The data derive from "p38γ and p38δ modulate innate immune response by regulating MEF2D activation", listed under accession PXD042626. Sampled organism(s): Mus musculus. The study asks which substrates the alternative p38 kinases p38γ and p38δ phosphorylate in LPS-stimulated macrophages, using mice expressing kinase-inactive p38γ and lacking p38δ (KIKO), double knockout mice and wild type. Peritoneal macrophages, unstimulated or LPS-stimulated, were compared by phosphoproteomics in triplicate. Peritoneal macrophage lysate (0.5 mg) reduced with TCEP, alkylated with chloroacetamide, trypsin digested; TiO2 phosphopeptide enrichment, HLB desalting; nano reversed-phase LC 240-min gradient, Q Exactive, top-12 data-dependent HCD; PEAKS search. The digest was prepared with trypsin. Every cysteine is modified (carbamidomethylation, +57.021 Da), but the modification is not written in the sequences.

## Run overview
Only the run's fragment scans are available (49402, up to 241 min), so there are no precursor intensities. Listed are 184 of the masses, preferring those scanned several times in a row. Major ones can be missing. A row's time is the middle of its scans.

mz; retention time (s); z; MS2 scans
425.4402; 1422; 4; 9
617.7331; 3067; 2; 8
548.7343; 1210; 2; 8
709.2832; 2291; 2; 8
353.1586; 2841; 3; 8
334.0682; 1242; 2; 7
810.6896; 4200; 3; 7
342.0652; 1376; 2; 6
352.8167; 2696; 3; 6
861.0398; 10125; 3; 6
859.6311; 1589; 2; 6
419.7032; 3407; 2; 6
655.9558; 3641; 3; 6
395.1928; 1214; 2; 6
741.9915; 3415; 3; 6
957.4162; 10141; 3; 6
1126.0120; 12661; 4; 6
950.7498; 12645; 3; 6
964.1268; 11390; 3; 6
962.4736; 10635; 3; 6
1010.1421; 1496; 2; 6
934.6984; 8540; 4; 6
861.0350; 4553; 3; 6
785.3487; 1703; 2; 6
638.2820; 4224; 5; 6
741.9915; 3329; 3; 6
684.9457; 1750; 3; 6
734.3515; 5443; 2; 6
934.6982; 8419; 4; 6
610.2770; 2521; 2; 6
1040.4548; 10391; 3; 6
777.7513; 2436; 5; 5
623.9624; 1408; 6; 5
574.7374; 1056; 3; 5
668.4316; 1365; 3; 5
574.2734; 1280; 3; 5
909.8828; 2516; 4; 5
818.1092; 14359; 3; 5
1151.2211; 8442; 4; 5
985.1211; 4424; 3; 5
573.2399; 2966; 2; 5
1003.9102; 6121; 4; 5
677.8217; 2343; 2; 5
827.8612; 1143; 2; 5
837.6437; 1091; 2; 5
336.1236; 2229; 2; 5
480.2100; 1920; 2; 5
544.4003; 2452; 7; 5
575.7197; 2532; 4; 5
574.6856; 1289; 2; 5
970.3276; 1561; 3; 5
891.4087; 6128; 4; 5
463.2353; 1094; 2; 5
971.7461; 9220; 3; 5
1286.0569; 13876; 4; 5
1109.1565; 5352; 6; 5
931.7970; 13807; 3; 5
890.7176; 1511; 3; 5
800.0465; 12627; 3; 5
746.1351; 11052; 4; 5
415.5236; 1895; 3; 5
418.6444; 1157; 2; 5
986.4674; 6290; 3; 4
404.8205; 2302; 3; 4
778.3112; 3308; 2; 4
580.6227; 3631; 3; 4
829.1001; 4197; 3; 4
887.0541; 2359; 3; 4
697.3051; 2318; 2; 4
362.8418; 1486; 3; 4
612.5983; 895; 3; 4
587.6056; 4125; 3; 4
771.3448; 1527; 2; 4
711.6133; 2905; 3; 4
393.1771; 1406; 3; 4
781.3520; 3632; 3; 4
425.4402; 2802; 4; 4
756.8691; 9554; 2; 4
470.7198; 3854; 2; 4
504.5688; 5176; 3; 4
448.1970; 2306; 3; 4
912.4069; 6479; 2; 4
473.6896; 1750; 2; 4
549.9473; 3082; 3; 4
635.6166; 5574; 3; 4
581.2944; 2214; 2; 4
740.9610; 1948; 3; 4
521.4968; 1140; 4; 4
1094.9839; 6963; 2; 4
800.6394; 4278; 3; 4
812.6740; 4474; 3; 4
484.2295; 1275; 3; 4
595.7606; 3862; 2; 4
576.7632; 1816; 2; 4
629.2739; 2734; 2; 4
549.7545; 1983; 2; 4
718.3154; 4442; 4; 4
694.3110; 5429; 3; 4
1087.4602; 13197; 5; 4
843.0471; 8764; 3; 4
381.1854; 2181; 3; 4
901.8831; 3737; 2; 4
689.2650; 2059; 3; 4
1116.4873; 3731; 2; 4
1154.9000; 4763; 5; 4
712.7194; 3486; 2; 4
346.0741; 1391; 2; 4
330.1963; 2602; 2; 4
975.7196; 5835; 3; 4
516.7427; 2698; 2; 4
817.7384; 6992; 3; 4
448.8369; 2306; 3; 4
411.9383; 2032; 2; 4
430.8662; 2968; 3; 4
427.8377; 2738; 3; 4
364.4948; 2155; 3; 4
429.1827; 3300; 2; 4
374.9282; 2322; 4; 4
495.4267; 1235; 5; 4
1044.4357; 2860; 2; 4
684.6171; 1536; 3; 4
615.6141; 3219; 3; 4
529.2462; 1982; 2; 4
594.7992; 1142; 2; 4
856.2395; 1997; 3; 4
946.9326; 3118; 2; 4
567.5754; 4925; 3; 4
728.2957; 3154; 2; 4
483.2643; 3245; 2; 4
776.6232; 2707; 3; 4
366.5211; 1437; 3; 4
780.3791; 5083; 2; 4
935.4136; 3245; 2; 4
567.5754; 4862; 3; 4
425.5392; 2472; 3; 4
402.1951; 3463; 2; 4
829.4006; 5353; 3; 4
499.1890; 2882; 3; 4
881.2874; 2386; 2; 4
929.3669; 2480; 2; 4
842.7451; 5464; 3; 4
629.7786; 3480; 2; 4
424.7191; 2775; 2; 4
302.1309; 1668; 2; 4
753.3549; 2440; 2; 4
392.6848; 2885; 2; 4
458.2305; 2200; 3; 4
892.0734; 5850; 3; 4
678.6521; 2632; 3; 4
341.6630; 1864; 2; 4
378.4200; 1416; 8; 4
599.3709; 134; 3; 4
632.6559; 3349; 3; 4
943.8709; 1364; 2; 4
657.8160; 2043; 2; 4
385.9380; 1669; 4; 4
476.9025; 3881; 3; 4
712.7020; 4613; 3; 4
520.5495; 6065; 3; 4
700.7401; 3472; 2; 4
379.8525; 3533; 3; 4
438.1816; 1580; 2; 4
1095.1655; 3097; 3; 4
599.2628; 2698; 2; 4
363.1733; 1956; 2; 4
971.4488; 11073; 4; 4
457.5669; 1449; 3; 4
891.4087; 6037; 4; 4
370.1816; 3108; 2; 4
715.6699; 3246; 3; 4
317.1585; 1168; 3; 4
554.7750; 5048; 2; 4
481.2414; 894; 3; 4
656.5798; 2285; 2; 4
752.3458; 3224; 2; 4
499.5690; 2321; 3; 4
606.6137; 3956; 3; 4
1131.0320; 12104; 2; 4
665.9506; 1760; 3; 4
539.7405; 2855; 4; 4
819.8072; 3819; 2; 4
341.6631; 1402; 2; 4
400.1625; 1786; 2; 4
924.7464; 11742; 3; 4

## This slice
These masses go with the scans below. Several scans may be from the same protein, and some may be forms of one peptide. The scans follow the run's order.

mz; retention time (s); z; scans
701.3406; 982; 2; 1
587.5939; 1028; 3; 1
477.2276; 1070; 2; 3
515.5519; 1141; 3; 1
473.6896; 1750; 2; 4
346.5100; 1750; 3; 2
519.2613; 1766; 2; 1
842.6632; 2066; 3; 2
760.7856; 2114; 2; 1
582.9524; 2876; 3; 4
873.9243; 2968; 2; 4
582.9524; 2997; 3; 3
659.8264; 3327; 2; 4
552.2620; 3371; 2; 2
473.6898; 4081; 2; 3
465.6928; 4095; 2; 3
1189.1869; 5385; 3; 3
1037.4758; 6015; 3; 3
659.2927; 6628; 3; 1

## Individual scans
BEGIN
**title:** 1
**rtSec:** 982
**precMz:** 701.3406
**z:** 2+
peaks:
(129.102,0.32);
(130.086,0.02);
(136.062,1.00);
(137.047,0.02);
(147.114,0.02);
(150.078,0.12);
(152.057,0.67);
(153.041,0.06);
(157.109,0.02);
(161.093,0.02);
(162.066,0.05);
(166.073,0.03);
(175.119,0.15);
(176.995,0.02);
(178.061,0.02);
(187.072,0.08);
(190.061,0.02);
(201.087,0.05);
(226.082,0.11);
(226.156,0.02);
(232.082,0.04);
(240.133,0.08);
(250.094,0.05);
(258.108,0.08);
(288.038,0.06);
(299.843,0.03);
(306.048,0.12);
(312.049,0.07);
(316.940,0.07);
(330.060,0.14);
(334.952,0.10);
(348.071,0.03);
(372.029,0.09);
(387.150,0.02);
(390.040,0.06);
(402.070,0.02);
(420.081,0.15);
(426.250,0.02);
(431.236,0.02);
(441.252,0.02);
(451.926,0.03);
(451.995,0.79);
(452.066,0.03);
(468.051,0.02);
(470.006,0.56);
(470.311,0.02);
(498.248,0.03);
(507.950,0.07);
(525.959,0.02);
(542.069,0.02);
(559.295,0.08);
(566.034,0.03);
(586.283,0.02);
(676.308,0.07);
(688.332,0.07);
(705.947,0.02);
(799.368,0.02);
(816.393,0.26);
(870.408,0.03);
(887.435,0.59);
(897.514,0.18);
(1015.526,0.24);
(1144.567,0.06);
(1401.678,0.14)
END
Fragment ions:
175.119,y1 +R
431.236,y3 +QQ
559.295,y4 +Q
688.332,y5 +E
816.393,y6 +Q
887.435,y7 +A
1015.526,y8 +K
1144.567,y9 +E
187.072,b2 +AD
258.108,b3 +A
387.150,b4 +E
586.283,b6 +KA
157.109,y1-18
799.368,y6-17
870.408,y7-17
1401.678,parent
Suggested sequence: ADAEKAQEQQQR
Confidence: 99%

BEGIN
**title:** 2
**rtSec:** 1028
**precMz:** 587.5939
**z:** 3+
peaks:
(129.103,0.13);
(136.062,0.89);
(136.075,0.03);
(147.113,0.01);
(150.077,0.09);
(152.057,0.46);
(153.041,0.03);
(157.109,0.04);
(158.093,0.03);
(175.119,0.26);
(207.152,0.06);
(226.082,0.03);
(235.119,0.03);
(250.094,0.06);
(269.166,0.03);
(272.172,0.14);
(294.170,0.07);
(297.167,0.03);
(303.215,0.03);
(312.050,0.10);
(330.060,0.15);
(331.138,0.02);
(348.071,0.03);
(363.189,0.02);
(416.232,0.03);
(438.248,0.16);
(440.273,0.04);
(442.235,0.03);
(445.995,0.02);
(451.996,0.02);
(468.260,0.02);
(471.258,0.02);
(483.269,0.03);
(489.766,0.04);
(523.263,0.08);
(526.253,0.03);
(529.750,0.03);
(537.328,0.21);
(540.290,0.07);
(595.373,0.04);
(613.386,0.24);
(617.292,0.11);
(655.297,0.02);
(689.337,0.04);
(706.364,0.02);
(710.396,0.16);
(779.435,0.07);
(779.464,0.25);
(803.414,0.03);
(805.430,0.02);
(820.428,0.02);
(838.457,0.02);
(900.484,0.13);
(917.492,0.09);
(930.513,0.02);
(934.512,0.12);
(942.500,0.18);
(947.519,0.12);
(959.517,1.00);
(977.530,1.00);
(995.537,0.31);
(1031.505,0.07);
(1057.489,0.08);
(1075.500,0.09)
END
Fragment ions:
175.119,y1 +R
303.215,y2 +K
440.273,y3 +H
537.328,y4 +P
269.166,y4^2
779.435,y7 +GGQ
294.170,b2 +RH
157.109,y1-18
158.093,y1-17
363.189,b3-98
526.253,b4-98
655.297,b5-98
136.075,immonium Y
Suggested sequence: RHS[Phospho]YENDGGQPHKR
Confidence: 90%

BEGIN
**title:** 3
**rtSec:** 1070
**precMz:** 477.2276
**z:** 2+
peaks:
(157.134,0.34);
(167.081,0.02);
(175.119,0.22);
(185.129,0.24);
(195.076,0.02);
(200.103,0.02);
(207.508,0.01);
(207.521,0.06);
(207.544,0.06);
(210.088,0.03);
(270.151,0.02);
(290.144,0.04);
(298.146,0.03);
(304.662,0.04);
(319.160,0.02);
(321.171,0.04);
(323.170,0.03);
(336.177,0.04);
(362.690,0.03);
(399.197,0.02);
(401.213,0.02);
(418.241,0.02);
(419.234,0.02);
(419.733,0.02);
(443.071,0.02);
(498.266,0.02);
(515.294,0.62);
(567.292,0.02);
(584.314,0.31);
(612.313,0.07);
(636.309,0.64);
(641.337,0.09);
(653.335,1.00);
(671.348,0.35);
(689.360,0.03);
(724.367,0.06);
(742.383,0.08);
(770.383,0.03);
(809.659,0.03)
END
Fragment ions:
175.119,y1 +R
290.144,y2 +D
418.241,y3 +K
515.294,y4 +P
185.129,b2 +LA
401.213,y3-17
498.266,y4-17
584.314,y5-98
671.348,y6-98
336.177,y6-98^2
742.383,y7-98
157.134,a2
Suggested sequence: LASS[Phospho]PKDR
Confidence: 95%

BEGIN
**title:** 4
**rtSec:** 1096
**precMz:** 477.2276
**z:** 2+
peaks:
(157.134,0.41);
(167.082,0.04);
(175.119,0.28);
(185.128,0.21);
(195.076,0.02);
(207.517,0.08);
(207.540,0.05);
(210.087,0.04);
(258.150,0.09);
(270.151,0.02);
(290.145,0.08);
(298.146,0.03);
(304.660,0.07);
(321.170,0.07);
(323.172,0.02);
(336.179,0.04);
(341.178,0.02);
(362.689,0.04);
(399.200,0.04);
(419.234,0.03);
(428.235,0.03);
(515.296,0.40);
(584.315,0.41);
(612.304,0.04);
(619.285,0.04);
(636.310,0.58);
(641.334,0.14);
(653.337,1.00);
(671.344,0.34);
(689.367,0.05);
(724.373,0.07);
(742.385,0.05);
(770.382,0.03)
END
The same precursor as scan 3 and at about the same time. Shared peaks include scan 3's b2, y1, y2 and y4.
Fragment ions:
175.119,y1 +R
290.145,y2 +D
515.296,y4 +PK
258.150,y4^2
185.128,b2 +LA
584.315,y5-98
671.344,y6-98
336.179,y6-98^2
742.385,y7-98
341.178,b4-98
157.134,a2
428.235,parent-98^2
Suggested sequence: LASS[Phospho]PKDR
Confidence: 98%

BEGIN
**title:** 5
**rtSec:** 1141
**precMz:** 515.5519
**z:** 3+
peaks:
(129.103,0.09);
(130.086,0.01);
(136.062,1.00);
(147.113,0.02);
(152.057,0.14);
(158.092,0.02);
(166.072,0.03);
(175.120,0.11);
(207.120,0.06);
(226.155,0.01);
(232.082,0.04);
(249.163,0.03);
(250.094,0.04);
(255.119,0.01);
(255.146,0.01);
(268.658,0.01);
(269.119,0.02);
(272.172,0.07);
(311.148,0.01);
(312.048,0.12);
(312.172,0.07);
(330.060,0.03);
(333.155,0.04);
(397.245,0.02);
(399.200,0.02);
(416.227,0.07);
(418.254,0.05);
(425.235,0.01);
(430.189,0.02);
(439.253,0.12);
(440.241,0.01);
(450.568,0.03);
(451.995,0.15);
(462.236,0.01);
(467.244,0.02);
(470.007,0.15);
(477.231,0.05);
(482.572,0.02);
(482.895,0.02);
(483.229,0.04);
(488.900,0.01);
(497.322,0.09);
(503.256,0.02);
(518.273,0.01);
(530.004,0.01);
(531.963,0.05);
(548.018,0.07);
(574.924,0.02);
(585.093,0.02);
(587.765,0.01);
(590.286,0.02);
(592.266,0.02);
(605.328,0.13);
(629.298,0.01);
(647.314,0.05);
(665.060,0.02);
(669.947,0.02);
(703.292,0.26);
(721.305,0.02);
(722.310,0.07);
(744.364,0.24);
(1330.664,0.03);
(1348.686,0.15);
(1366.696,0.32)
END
Fragment ions:
175.120,y1 +R
416.227,y4 +PSG
503.256,y5 +S
590.286,y6 +S
647.314,y7 +G
744.364,y8 +P
269.119,b4^2
158.092,y1-17
399.200,y4-17
629.298,y7-18
439.253,b4-98
268.658,b5-98^2
482.895,parent-98^3
Suggested sequence: GRRS[Phospho]PS[Phospho]PGSSPSGR
Confidence: 98%

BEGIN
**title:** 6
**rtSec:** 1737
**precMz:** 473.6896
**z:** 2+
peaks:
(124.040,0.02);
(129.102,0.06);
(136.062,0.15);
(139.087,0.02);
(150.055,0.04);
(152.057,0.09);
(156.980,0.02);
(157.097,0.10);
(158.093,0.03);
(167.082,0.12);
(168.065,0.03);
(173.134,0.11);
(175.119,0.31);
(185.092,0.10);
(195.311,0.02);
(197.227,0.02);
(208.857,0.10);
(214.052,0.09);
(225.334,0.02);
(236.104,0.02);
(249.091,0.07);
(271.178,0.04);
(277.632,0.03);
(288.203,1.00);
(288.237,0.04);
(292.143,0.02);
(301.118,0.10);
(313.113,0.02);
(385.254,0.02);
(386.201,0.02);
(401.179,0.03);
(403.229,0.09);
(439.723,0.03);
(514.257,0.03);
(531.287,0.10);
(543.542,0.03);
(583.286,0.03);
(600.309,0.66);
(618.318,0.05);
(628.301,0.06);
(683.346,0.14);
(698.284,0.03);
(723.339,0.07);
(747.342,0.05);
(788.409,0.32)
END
Fragment ions:
175.119,y1 +R
288.203,y2 +L
403.229,y3 +D
531.287,y4 +Q
698.284,y5 +S[Phospho]
249.091,b2 +TM[Oxidation]
158.093,y1-17
271.178,y2-17
386.201,y3-17
514.257,y4-17
600.309,y5-98
747.342,y6-98
185.092,b2-64
Suggested sequence: TM[Oxidation]S[Phospho]QDLR
Confidence: 99%

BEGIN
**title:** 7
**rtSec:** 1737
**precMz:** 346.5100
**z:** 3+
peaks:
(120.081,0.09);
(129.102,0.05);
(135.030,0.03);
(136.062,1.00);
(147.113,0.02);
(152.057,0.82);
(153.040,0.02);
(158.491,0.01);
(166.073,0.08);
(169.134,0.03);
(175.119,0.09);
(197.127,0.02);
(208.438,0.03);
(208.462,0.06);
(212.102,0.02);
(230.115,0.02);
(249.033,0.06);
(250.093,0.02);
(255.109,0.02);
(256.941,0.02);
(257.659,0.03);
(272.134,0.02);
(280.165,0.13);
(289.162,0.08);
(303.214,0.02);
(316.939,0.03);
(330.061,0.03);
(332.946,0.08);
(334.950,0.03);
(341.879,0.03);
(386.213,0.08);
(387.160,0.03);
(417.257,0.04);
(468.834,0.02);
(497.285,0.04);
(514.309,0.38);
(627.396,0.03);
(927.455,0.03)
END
Fragment ions:
147.113,y1 +K
303.214,y2 +R
417.257,y3 +N
514.309,y4 +P
257.659,y4^2
627.396,y5 +L
230.115,b2 +TQ
129.102,y1-18
497.285,y4-17
212.102,b2-18
Suggested sequence: TQT[Phospho]LPNRK
Confidence: 75%
Competing matches: T[Phospho]QTLPNRK, 25%

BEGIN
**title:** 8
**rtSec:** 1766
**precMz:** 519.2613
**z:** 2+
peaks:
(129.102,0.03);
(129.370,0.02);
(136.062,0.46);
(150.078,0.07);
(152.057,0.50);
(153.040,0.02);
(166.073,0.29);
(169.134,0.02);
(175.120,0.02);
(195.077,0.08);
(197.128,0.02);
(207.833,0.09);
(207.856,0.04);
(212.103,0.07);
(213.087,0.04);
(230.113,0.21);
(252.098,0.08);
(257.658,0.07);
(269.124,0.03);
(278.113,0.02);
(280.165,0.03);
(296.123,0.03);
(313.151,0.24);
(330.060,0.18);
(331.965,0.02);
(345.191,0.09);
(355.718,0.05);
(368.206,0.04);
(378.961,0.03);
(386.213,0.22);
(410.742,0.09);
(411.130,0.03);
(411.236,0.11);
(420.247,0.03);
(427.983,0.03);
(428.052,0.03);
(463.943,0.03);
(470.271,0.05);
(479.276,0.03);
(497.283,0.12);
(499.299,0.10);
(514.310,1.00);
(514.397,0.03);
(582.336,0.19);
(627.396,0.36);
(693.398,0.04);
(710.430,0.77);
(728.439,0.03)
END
Fragment ions:
514.310,y4
257.658,y4^2
627.396,y5 +L
230.113,b2 +TQ
411.130,b3 +T[Phospho]
129.102,y1-18
497.283,y4-17
710.430,y6-98
355.718,y6-98^2
212.103,b2-18
213.087,b2-17
313.151,b3-98
470.271,parent-98^2
368.206,internal PNR
Suggested sequence: TQT[Phospho]LPNRK
Confidence: 90%

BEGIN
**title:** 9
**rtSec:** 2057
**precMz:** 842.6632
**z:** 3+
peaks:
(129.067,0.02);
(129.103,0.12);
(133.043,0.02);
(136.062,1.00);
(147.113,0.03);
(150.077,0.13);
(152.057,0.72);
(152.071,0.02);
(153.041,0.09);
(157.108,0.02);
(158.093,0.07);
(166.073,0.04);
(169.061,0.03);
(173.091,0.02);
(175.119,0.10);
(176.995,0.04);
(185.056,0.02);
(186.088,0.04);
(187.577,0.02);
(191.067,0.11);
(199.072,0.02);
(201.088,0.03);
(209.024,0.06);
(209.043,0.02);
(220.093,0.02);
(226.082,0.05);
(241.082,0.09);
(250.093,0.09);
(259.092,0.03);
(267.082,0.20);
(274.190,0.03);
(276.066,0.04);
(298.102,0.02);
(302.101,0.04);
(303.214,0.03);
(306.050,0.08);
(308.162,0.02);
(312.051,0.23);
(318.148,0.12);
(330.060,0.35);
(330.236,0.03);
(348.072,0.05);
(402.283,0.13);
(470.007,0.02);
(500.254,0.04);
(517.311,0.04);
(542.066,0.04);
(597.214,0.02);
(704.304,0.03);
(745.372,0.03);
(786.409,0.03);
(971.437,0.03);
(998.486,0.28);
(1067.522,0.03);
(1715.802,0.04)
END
Fragment ions: -
Suggested sequence: none found

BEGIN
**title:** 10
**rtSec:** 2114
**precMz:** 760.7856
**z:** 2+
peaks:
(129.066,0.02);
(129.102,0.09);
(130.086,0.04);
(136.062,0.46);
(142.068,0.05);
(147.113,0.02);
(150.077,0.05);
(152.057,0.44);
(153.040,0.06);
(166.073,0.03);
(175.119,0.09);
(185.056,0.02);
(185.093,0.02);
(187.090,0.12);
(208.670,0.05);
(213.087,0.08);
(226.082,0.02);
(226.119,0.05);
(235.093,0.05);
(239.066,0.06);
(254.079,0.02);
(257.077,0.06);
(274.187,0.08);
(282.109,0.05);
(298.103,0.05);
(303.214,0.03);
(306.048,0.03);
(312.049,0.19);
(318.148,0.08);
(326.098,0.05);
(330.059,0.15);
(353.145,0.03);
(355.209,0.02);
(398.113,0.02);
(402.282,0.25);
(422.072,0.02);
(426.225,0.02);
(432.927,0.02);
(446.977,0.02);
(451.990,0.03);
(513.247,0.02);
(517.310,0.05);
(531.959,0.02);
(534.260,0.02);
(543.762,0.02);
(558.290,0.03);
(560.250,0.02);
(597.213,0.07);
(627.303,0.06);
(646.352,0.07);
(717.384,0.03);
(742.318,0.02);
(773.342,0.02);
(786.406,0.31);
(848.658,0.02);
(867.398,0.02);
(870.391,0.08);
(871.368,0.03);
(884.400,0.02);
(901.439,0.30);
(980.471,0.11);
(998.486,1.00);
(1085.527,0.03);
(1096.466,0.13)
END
Fragment ions: -
Suggested sequence: unidentified

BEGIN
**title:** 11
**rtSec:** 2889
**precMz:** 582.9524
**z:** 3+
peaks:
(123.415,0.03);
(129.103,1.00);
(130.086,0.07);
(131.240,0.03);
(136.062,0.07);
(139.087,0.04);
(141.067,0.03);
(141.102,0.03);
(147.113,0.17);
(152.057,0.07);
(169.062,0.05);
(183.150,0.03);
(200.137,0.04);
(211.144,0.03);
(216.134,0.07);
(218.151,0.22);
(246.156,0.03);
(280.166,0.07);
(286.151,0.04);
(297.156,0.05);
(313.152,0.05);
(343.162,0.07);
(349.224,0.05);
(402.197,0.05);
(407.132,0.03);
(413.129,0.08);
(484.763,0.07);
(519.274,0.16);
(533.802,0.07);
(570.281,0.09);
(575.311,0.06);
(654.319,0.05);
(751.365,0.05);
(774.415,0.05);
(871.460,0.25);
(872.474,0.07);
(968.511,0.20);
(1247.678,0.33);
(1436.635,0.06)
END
Fragment ions:
147.113,y1 +K
218.151,y2 +A
575.311,y5 +KND
774.415,y7 +AQ
871.460,y8 +P
968.511,y9 +P
484.763,y9^2
216.134,b2 +SK
402.197,b4 +DA
129.103,y1-18
130.086,y1-17
200.137,y2-18
519.274,y10-98^2
1247.678,y12-98
313.152,b3-18
183.150,internal PI-28
211.144,internal PI
297.156,internal PAQ
654.319,internal PAQKND
Suggested sequence: SKDAPIS[Phospho]PPAQKNDAK
Confidence: 99%

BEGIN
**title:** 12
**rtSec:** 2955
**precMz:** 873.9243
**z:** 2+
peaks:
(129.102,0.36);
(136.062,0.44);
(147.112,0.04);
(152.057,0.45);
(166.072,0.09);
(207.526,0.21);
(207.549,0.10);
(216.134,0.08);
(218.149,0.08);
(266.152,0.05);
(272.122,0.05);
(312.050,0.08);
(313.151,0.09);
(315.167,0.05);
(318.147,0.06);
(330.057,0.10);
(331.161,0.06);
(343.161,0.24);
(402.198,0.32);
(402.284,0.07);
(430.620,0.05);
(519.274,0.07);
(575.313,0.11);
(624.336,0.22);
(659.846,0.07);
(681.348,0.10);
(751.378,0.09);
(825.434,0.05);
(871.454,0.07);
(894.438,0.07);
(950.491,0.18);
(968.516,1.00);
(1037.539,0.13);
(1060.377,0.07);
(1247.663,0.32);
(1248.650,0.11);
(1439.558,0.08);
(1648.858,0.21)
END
Same neutral mass as scan 11, at another charge. Recurring here: that scan's b2, b4, y1, y2, y5, y8 and y9.
Fragment ions:
147.112,y1 +K
218.149,y2 +A
575.313,y5 +KND
871.454,y8 +PAQ
968.516,y9 +P
216.134,b2 +SK
331.161,b3 +D
402.198,b4 +A
129.102,y1-18
315.167,y3-18
1037.539,y10-98
519.274,y10-98^2
1247.663,y12-98
624.336,y12-98^2
313.151,b3-18
681.348,b7-98
Suggested sequence: SKDAPIS[Phospho]PPAQKNDAK
Confidence: 99%

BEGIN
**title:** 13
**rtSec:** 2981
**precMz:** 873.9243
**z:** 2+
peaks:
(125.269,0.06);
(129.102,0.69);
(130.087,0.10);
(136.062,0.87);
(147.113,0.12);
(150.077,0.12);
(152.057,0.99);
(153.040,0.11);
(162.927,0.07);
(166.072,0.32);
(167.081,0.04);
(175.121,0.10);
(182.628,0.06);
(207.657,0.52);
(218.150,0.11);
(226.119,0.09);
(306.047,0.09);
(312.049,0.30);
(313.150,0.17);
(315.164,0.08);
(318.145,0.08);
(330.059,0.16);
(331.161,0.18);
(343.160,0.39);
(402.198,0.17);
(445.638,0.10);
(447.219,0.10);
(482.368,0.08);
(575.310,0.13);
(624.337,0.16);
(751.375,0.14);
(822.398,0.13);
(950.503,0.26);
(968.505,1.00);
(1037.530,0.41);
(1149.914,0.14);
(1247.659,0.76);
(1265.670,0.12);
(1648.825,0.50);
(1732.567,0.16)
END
Same precursor as scan 12 and at about the same time. The peaks in common include that scan's b3, b4, y1, y2, y5 and y9.
Fragment ions:
147.113,y1 +K
218.150,y2 +A
447.219,y4 +ND
575.310,y5 +K
968.505,y9
331.161,b3 +SKD
402.198,b4 +A
129.102,y1-18
130.087,y1-17
315.164,y3-18
950.503,y9-18
1037.530,y10-98
624.337,y12-98^2
313.150,b3-18
Suggested sequence: SKDAPIS[Phospho]PPAQKNDAK
Confidence: 99%

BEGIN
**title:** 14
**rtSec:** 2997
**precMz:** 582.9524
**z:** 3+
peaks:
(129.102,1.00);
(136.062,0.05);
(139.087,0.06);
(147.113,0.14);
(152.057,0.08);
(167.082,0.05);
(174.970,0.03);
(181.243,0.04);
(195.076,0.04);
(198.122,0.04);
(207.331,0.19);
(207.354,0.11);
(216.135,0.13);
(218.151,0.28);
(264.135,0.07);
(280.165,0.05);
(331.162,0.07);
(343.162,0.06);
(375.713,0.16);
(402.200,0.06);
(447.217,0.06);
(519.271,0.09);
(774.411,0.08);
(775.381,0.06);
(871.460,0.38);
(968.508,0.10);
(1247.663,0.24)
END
The same precursor as scan 11, but 2 min later. Recurring here: that scan's b2, b4, y1, y2, y7, y8 and y9.
Fragment ions:
147.113,y1 +K
218.151,y2 +A
447.217,y4 +ND
774.411,y7 +AQK
871.460,y8 +P
968.508,y9 +P
216.135,b2 +SK
331.162,b3 +D
402.200,b4 +A
129.102,y1-18
519.271,y10-98^2
1247.663,y12-98
198.122,b2-18
Suggested sequence: SKDAPIS[Phospho]PPAQKNDAK
Confidence: 99%

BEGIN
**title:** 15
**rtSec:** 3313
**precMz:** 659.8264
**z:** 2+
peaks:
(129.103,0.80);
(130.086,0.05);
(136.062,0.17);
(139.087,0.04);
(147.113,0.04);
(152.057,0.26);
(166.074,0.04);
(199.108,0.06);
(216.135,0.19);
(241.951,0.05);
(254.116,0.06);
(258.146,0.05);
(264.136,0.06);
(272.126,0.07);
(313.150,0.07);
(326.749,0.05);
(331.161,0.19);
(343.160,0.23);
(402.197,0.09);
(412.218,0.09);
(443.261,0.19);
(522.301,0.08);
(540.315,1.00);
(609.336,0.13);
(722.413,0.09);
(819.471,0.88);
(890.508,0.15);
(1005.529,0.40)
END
Relative to scan 12, this peptide measures about 428.20 Da lighter. Shared peaks include that scan's b2, b3, b4 and y1. Shifted by that mass: scan 12's y8 to 443.261 (y4 here), y9 to 540.315 (y5 here).
Fragment ions:
147.113,y1 +K
443.261,y4 +PAQ
540.315,y5 +P
216.135,b2 +SK
331.161,b3 +D
402.197,b4 +A
129.103,y1-18
130.086,y1-17
258.146,y2-17
609.336,y6-98
722.413,y7-98
819.471,y8-98
890.508,y9-98
1005.529,y10-98
199.108,b2-17
313.150,b3-18
412.218,internal KDAP
Suggested sequence: SKDAPIS[Phospho]PPAQK
Confidence: 99%

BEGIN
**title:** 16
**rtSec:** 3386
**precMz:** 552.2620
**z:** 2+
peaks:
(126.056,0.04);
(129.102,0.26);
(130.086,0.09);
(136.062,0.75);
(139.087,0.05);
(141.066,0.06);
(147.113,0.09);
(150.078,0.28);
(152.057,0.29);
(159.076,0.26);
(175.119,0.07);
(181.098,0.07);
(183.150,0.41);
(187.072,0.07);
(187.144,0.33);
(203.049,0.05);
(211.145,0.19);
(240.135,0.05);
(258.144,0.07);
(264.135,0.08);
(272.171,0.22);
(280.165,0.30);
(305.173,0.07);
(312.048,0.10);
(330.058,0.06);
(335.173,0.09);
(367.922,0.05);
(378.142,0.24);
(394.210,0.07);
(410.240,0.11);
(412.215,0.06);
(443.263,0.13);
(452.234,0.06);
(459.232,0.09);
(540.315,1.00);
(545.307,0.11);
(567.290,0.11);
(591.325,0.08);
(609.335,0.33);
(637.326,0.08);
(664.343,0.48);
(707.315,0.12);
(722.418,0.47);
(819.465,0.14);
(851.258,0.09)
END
Compared with scan 15, the neutral mass is about 215.13 Da lighter. Recurring here: scan 15's y1, y4 and y5. Shifted by that mass: scan 15's b4 to 187.072 (b2 here).
Fragment ions:
147.113,y1 +K
443.263,y4 +PAQ
540.315,y5 +P
707.315,y6 +S[Phospho]
459.232,y8^2 +PI
187.072,b2 +DA
129.102,y1-18
130.086,y1-17
258.144,y2-17
609.335,y6-98
305.173,y6-98^2
722.418,y7-98
410.240,y8-98^2
159.076,a2
378.142,internal PIS[Phospho]
394.210,internal PPAQ
Suggested sequence: DAPIS[Phospho]PPAQK
Confidence: 99%

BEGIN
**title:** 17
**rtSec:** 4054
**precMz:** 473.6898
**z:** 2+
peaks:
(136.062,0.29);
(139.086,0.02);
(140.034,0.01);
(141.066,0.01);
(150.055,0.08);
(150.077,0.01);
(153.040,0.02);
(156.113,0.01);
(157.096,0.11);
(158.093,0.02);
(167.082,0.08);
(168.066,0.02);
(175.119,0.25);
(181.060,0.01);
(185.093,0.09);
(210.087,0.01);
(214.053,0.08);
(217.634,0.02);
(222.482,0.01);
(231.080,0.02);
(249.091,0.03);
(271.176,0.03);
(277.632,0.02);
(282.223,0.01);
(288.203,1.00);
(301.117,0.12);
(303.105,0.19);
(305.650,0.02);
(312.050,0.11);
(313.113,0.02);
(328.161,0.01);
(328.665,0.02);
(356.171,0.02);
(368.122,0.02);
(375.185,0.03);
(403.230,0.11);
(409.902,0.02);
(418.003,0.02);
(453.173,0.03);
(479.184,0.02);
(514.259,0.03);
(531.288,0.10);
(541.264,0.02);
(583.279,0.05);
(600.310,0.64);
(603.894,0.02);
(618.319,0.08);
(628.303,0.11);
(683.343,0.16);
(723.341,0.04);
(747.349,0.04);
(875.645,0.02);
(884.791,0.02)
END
Same precursor as scan 6, but 39 min later. The peaks in common include scan 6's b2, y1, y2, y3 and y4.
Fragment ions:
175.119,y1 +R
288.203,y2 +L
403.230,y3 +D
531.288,y4 +Q
249.091,b2 +TM[Oxidation]
158.093,y1-17
271.176,y2-17
514.259,y4-17
600.310,y5-98
747.349,y6-98
185.093,b2-64
231.080,b2-18
Suggested sequence: TM[Oxidation]S[Phospho]QDLR
Confidence: 70%
Competing matches: T[Phospho]M[Oxidation]SQDLR, 25%

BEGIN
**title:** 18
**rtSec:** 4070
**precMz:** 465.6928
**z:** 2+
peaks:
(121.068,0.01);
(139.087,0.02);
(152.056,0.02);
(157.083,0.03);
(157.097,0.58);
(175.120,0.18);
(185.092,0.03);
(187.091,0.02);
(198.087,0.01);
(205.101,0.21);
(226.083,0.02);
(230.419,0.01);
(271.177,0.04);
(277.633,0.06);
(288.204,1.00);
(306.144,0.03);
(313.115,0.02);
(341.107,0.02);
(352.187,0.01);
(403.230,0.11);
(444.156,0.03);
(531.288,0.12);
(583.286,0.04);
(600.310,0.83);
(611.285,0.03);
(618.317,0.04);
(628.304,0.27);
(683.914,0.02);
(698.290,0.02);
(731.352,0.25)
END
Compared with scan 6, this peptide measures about 15.99 Da lighter. Recurring here: that scan's y1, y2, y3, y4 and y5.
Fragment ions:
175.120,y1 +R
288.204,y2 +L
403.230,y3 +D
531.288,y4 +Q
698.290,y5 +S[Phospho]
271.177,y2-17
600.310,y5-98
731.352,y6-98
205.101,a2
Suggested sequence: TMS[Phospho]QDLR
Confidence: 98%

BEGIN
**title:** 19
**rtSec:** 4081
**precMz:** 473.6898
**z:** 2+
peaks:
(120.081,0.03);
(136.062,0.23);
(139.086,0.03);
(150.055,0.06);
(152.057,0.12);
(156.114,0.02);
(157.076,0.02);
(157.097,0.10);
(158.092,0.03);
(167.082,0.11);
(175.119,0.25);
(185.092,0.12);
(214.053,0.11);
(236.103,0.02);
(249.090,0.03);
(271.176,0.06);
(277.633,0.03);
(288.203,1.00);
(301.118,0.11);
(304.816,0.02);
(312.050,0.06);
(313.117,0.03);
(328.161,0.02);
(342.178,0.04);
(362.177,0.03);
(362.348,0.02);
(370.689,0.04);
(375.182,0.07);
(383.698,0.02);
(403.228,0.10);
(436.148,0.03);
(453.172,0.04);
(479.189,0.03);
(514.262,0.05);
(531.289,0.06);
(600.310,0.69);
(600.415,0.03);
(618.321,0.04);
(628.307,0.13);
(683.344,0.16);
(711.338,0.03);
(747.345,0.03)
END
Same precursor as scan 6, but 39 min later. Recurring here: that scan's b2, y1, y2, y3 and y4.
Fragment ions:
175.119,y1 +R
288.203,y2 +L
403.228,y3 +D
531.289,y4 +Q
249.090,b2 +TM[Oxidation]
158.092,y1-17
271.176,y2-17
514.262,y4-17
600.310,y5-98
747.345,y6-98
185.092,b2-64
Suggested sequence: TM[Oxidation]S[Phospho]QDLR
Confidence: 95%

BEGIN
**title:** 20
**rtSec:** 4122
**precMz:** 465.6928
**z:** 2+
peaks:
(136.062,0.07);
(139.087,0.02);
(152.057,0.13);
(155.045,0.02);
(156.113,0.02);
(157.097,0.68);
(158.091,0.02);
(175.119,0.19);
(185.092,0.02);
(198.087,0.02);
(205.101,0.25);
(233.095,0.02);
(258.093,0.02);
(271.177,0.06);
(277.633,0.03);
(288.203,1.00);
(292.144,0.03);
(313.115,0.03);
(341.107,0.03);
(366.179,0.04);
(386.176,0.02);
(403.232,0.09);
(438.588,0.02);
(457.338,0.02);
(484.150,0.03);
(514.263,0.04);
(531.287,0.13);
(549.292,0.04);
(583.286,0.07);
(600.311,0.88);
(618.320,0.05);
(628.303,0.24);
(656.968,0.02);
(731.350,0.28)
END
The same precursor as scan 18. The peaks in common include scan 18's y1, y2, y3 and y4.
Fragment ions:
175.119,y1 +R
288.203,y2 +L
403.232,y3 +D
531.287,y4 +Q
233.095,b2 +TM
158.091,y1-17
271.177,y2-17
514.263,y4-17
600.311,y5-98
731.350,y6-98
366.179,y6-98^2
205.101,a2
Suggested sequence: TMS[Phospho]QDLR
Confidence: 98%

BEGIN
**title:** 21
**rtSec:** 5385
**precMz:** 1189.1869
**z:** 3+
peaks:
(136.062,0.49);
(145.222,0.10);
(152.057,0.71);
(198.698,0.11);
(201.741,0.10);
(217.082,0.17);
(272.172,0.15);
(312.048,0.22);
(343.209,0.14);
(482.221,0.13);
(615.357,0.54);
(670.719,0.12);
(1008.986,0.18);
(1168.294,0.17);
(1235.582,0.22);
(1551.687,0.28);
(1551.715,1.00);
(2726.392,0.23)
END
Fragment ions:
272.172,y2 +PR
343.209,y3 +A
615.357,y6 +SGK
1551.715,y14
1008.986,y19^2
217.082,b2 +TD
1235.582,y11-17
Suggested sequence: TDSFSNTASSPDATS[Phospho]PTGPLPSDQHQEDSGKAPR
Confidence: 45%
Competing matches: TDSFSNTASSPDAT[Phospho]SPTGPLPSDQHQEDSGKAPR, 5%; TDSFSNTASS[Phospho]PDATSPTGPLPSDQHQEDSGKAPR, 5%; something else, 45%

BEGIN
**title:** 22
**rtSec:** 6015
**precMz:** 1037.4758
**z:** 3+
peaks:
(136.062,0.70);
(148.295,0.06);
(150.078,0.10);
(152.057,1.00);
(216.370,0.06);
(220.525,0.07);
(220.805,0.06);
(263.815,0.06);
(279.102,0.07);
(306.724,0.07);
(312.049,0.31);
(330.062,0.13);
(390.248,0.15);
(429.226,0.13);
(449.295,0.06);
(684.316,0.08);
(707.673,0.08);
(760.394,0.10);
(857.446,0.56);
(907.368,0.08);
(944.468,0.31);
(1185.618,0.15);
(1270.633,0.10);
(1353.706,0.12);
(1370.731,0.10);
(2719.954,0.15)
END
Fragment ions:
390.248,y3 +SKR
760.394,y7
857.446,y8 +P
429.226,y8^2
944.468,y9 +S
1185.618,y12 +GAL
1353.706,y14 +PA
Suggested sequence: TSTYDNVPTS[Phospho]PQSQGNPAGALSPPASDSKR
Confidence: 30%
Competing matches: TSTYDNVPTSPQS[Phospho]QGNPAGALSPPASDSKR, 10%; TS[Phospho]TYDNVPTSPQSQGNPAGALSPPASDSKR, 5%; TSTYDNVPT[Phospho]SPQSQGNPAGALSPPASDSKR, 5%; something else, 50%

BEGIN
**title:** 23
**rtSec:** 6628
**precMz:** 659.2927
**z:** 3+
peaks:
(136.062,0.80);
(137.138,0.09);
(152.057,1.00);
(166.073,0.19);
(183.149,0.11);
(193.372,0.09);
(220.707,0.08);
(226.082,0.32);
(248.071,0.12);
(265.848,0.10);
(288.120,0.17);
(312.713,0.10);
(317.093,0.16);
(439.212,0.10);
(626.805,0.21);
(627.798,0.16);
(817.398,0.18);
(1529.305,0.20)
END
Fragment ions:
817.398,y7
626.805,y11^2
248.071,b2 +SC
317.093,b3-98
Suggested sequence: SCS[Phospho]VPLPSNHGEVDELR
Confidence: 85%
Competing matches: S[Phospho]CSVPLPSNHGEVDELR, 5%

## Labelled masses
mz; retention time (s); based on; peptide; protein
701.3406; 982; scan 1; ADAEKAQEQQQR; Rrbp1
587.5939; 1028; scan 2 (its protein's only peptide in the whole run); RHS[Phospho]YENDGGQPHKR; Ncbp1 (rests on one peptide)
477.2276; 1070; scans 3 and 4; LASS[Phospho]PKDR; Rrbp1
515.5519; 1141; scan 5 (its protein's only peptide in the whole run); GRRS[Phospho]PS[Phospho]PGSSPSGR; Map3k1 (rests on one peptide)
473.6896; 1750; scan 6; TM[Oxidation]S[Phospho]QDLR; Arhgap25
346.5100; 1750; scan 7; TQT[Phospho]LPNRK (site uncertain); Arhgap25
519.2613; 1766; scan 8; TQT[Phospho]LPNRK; Arhgap25
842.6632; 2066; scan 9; unknown; -
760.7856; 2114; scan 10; unknown; -
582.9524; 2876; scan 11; SKDAPIS[Phospho]PPAQKNDAK; Arhgap25
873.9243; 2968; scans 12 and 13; SKDAPIS[Phospho]PPAQKNDAK; Arhgap25
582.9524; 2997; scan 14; SKDAPIS[Phospho]PPAQKNDAK; Arhgap25
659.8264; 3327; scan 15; SKDAPIS[Phospho]PPAQK; Arhgap25
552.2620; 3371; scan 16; DAPIS[Phospho]PPAQK; Arhgap25
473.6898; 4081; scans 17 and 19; TM[Oxidation]S[Phospho]QDLR; Arhgap25
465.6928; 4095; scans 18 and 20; TMS[Phospho]QDLR; Arhgap25
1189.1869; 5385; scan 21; TDSFSNTASSPDATS[Phospho]PTGPLPSDQHQEDSGKAPR (only a guess); Arhgap25, if the peptide is right
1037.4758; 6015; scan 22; TSTYDNVPTS[Phospho]PQSQGNPAGALSPPASDSKR (only a guess); Arhgap25, if the peptide is right
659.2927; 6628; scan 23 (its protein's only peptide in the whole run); SCS[Phospho]VPLPSNHGEVDELR (site uncertain); Pnpla7 (rests on one peptide)

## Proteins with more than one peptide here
- Scans 1, 3 and 4: 2 peptides of Ribosome-binding protein 1 (Rrbp1, Q99PL5). These scans cover residues 132-139 and 1106-1117 of its 1605 residues.
- Scans 6, 7, 8, 11, 12, 13, 14, 15, 16, 17, 18, 19 and 20: 5 peptides of Rho GTPase-activating protein 25 (Arhgap25, Q8BYW1). These scans cover residues 357-372, 441-448 and 486-492 of its 648 residues. Scans 21 and 22 may belong here too.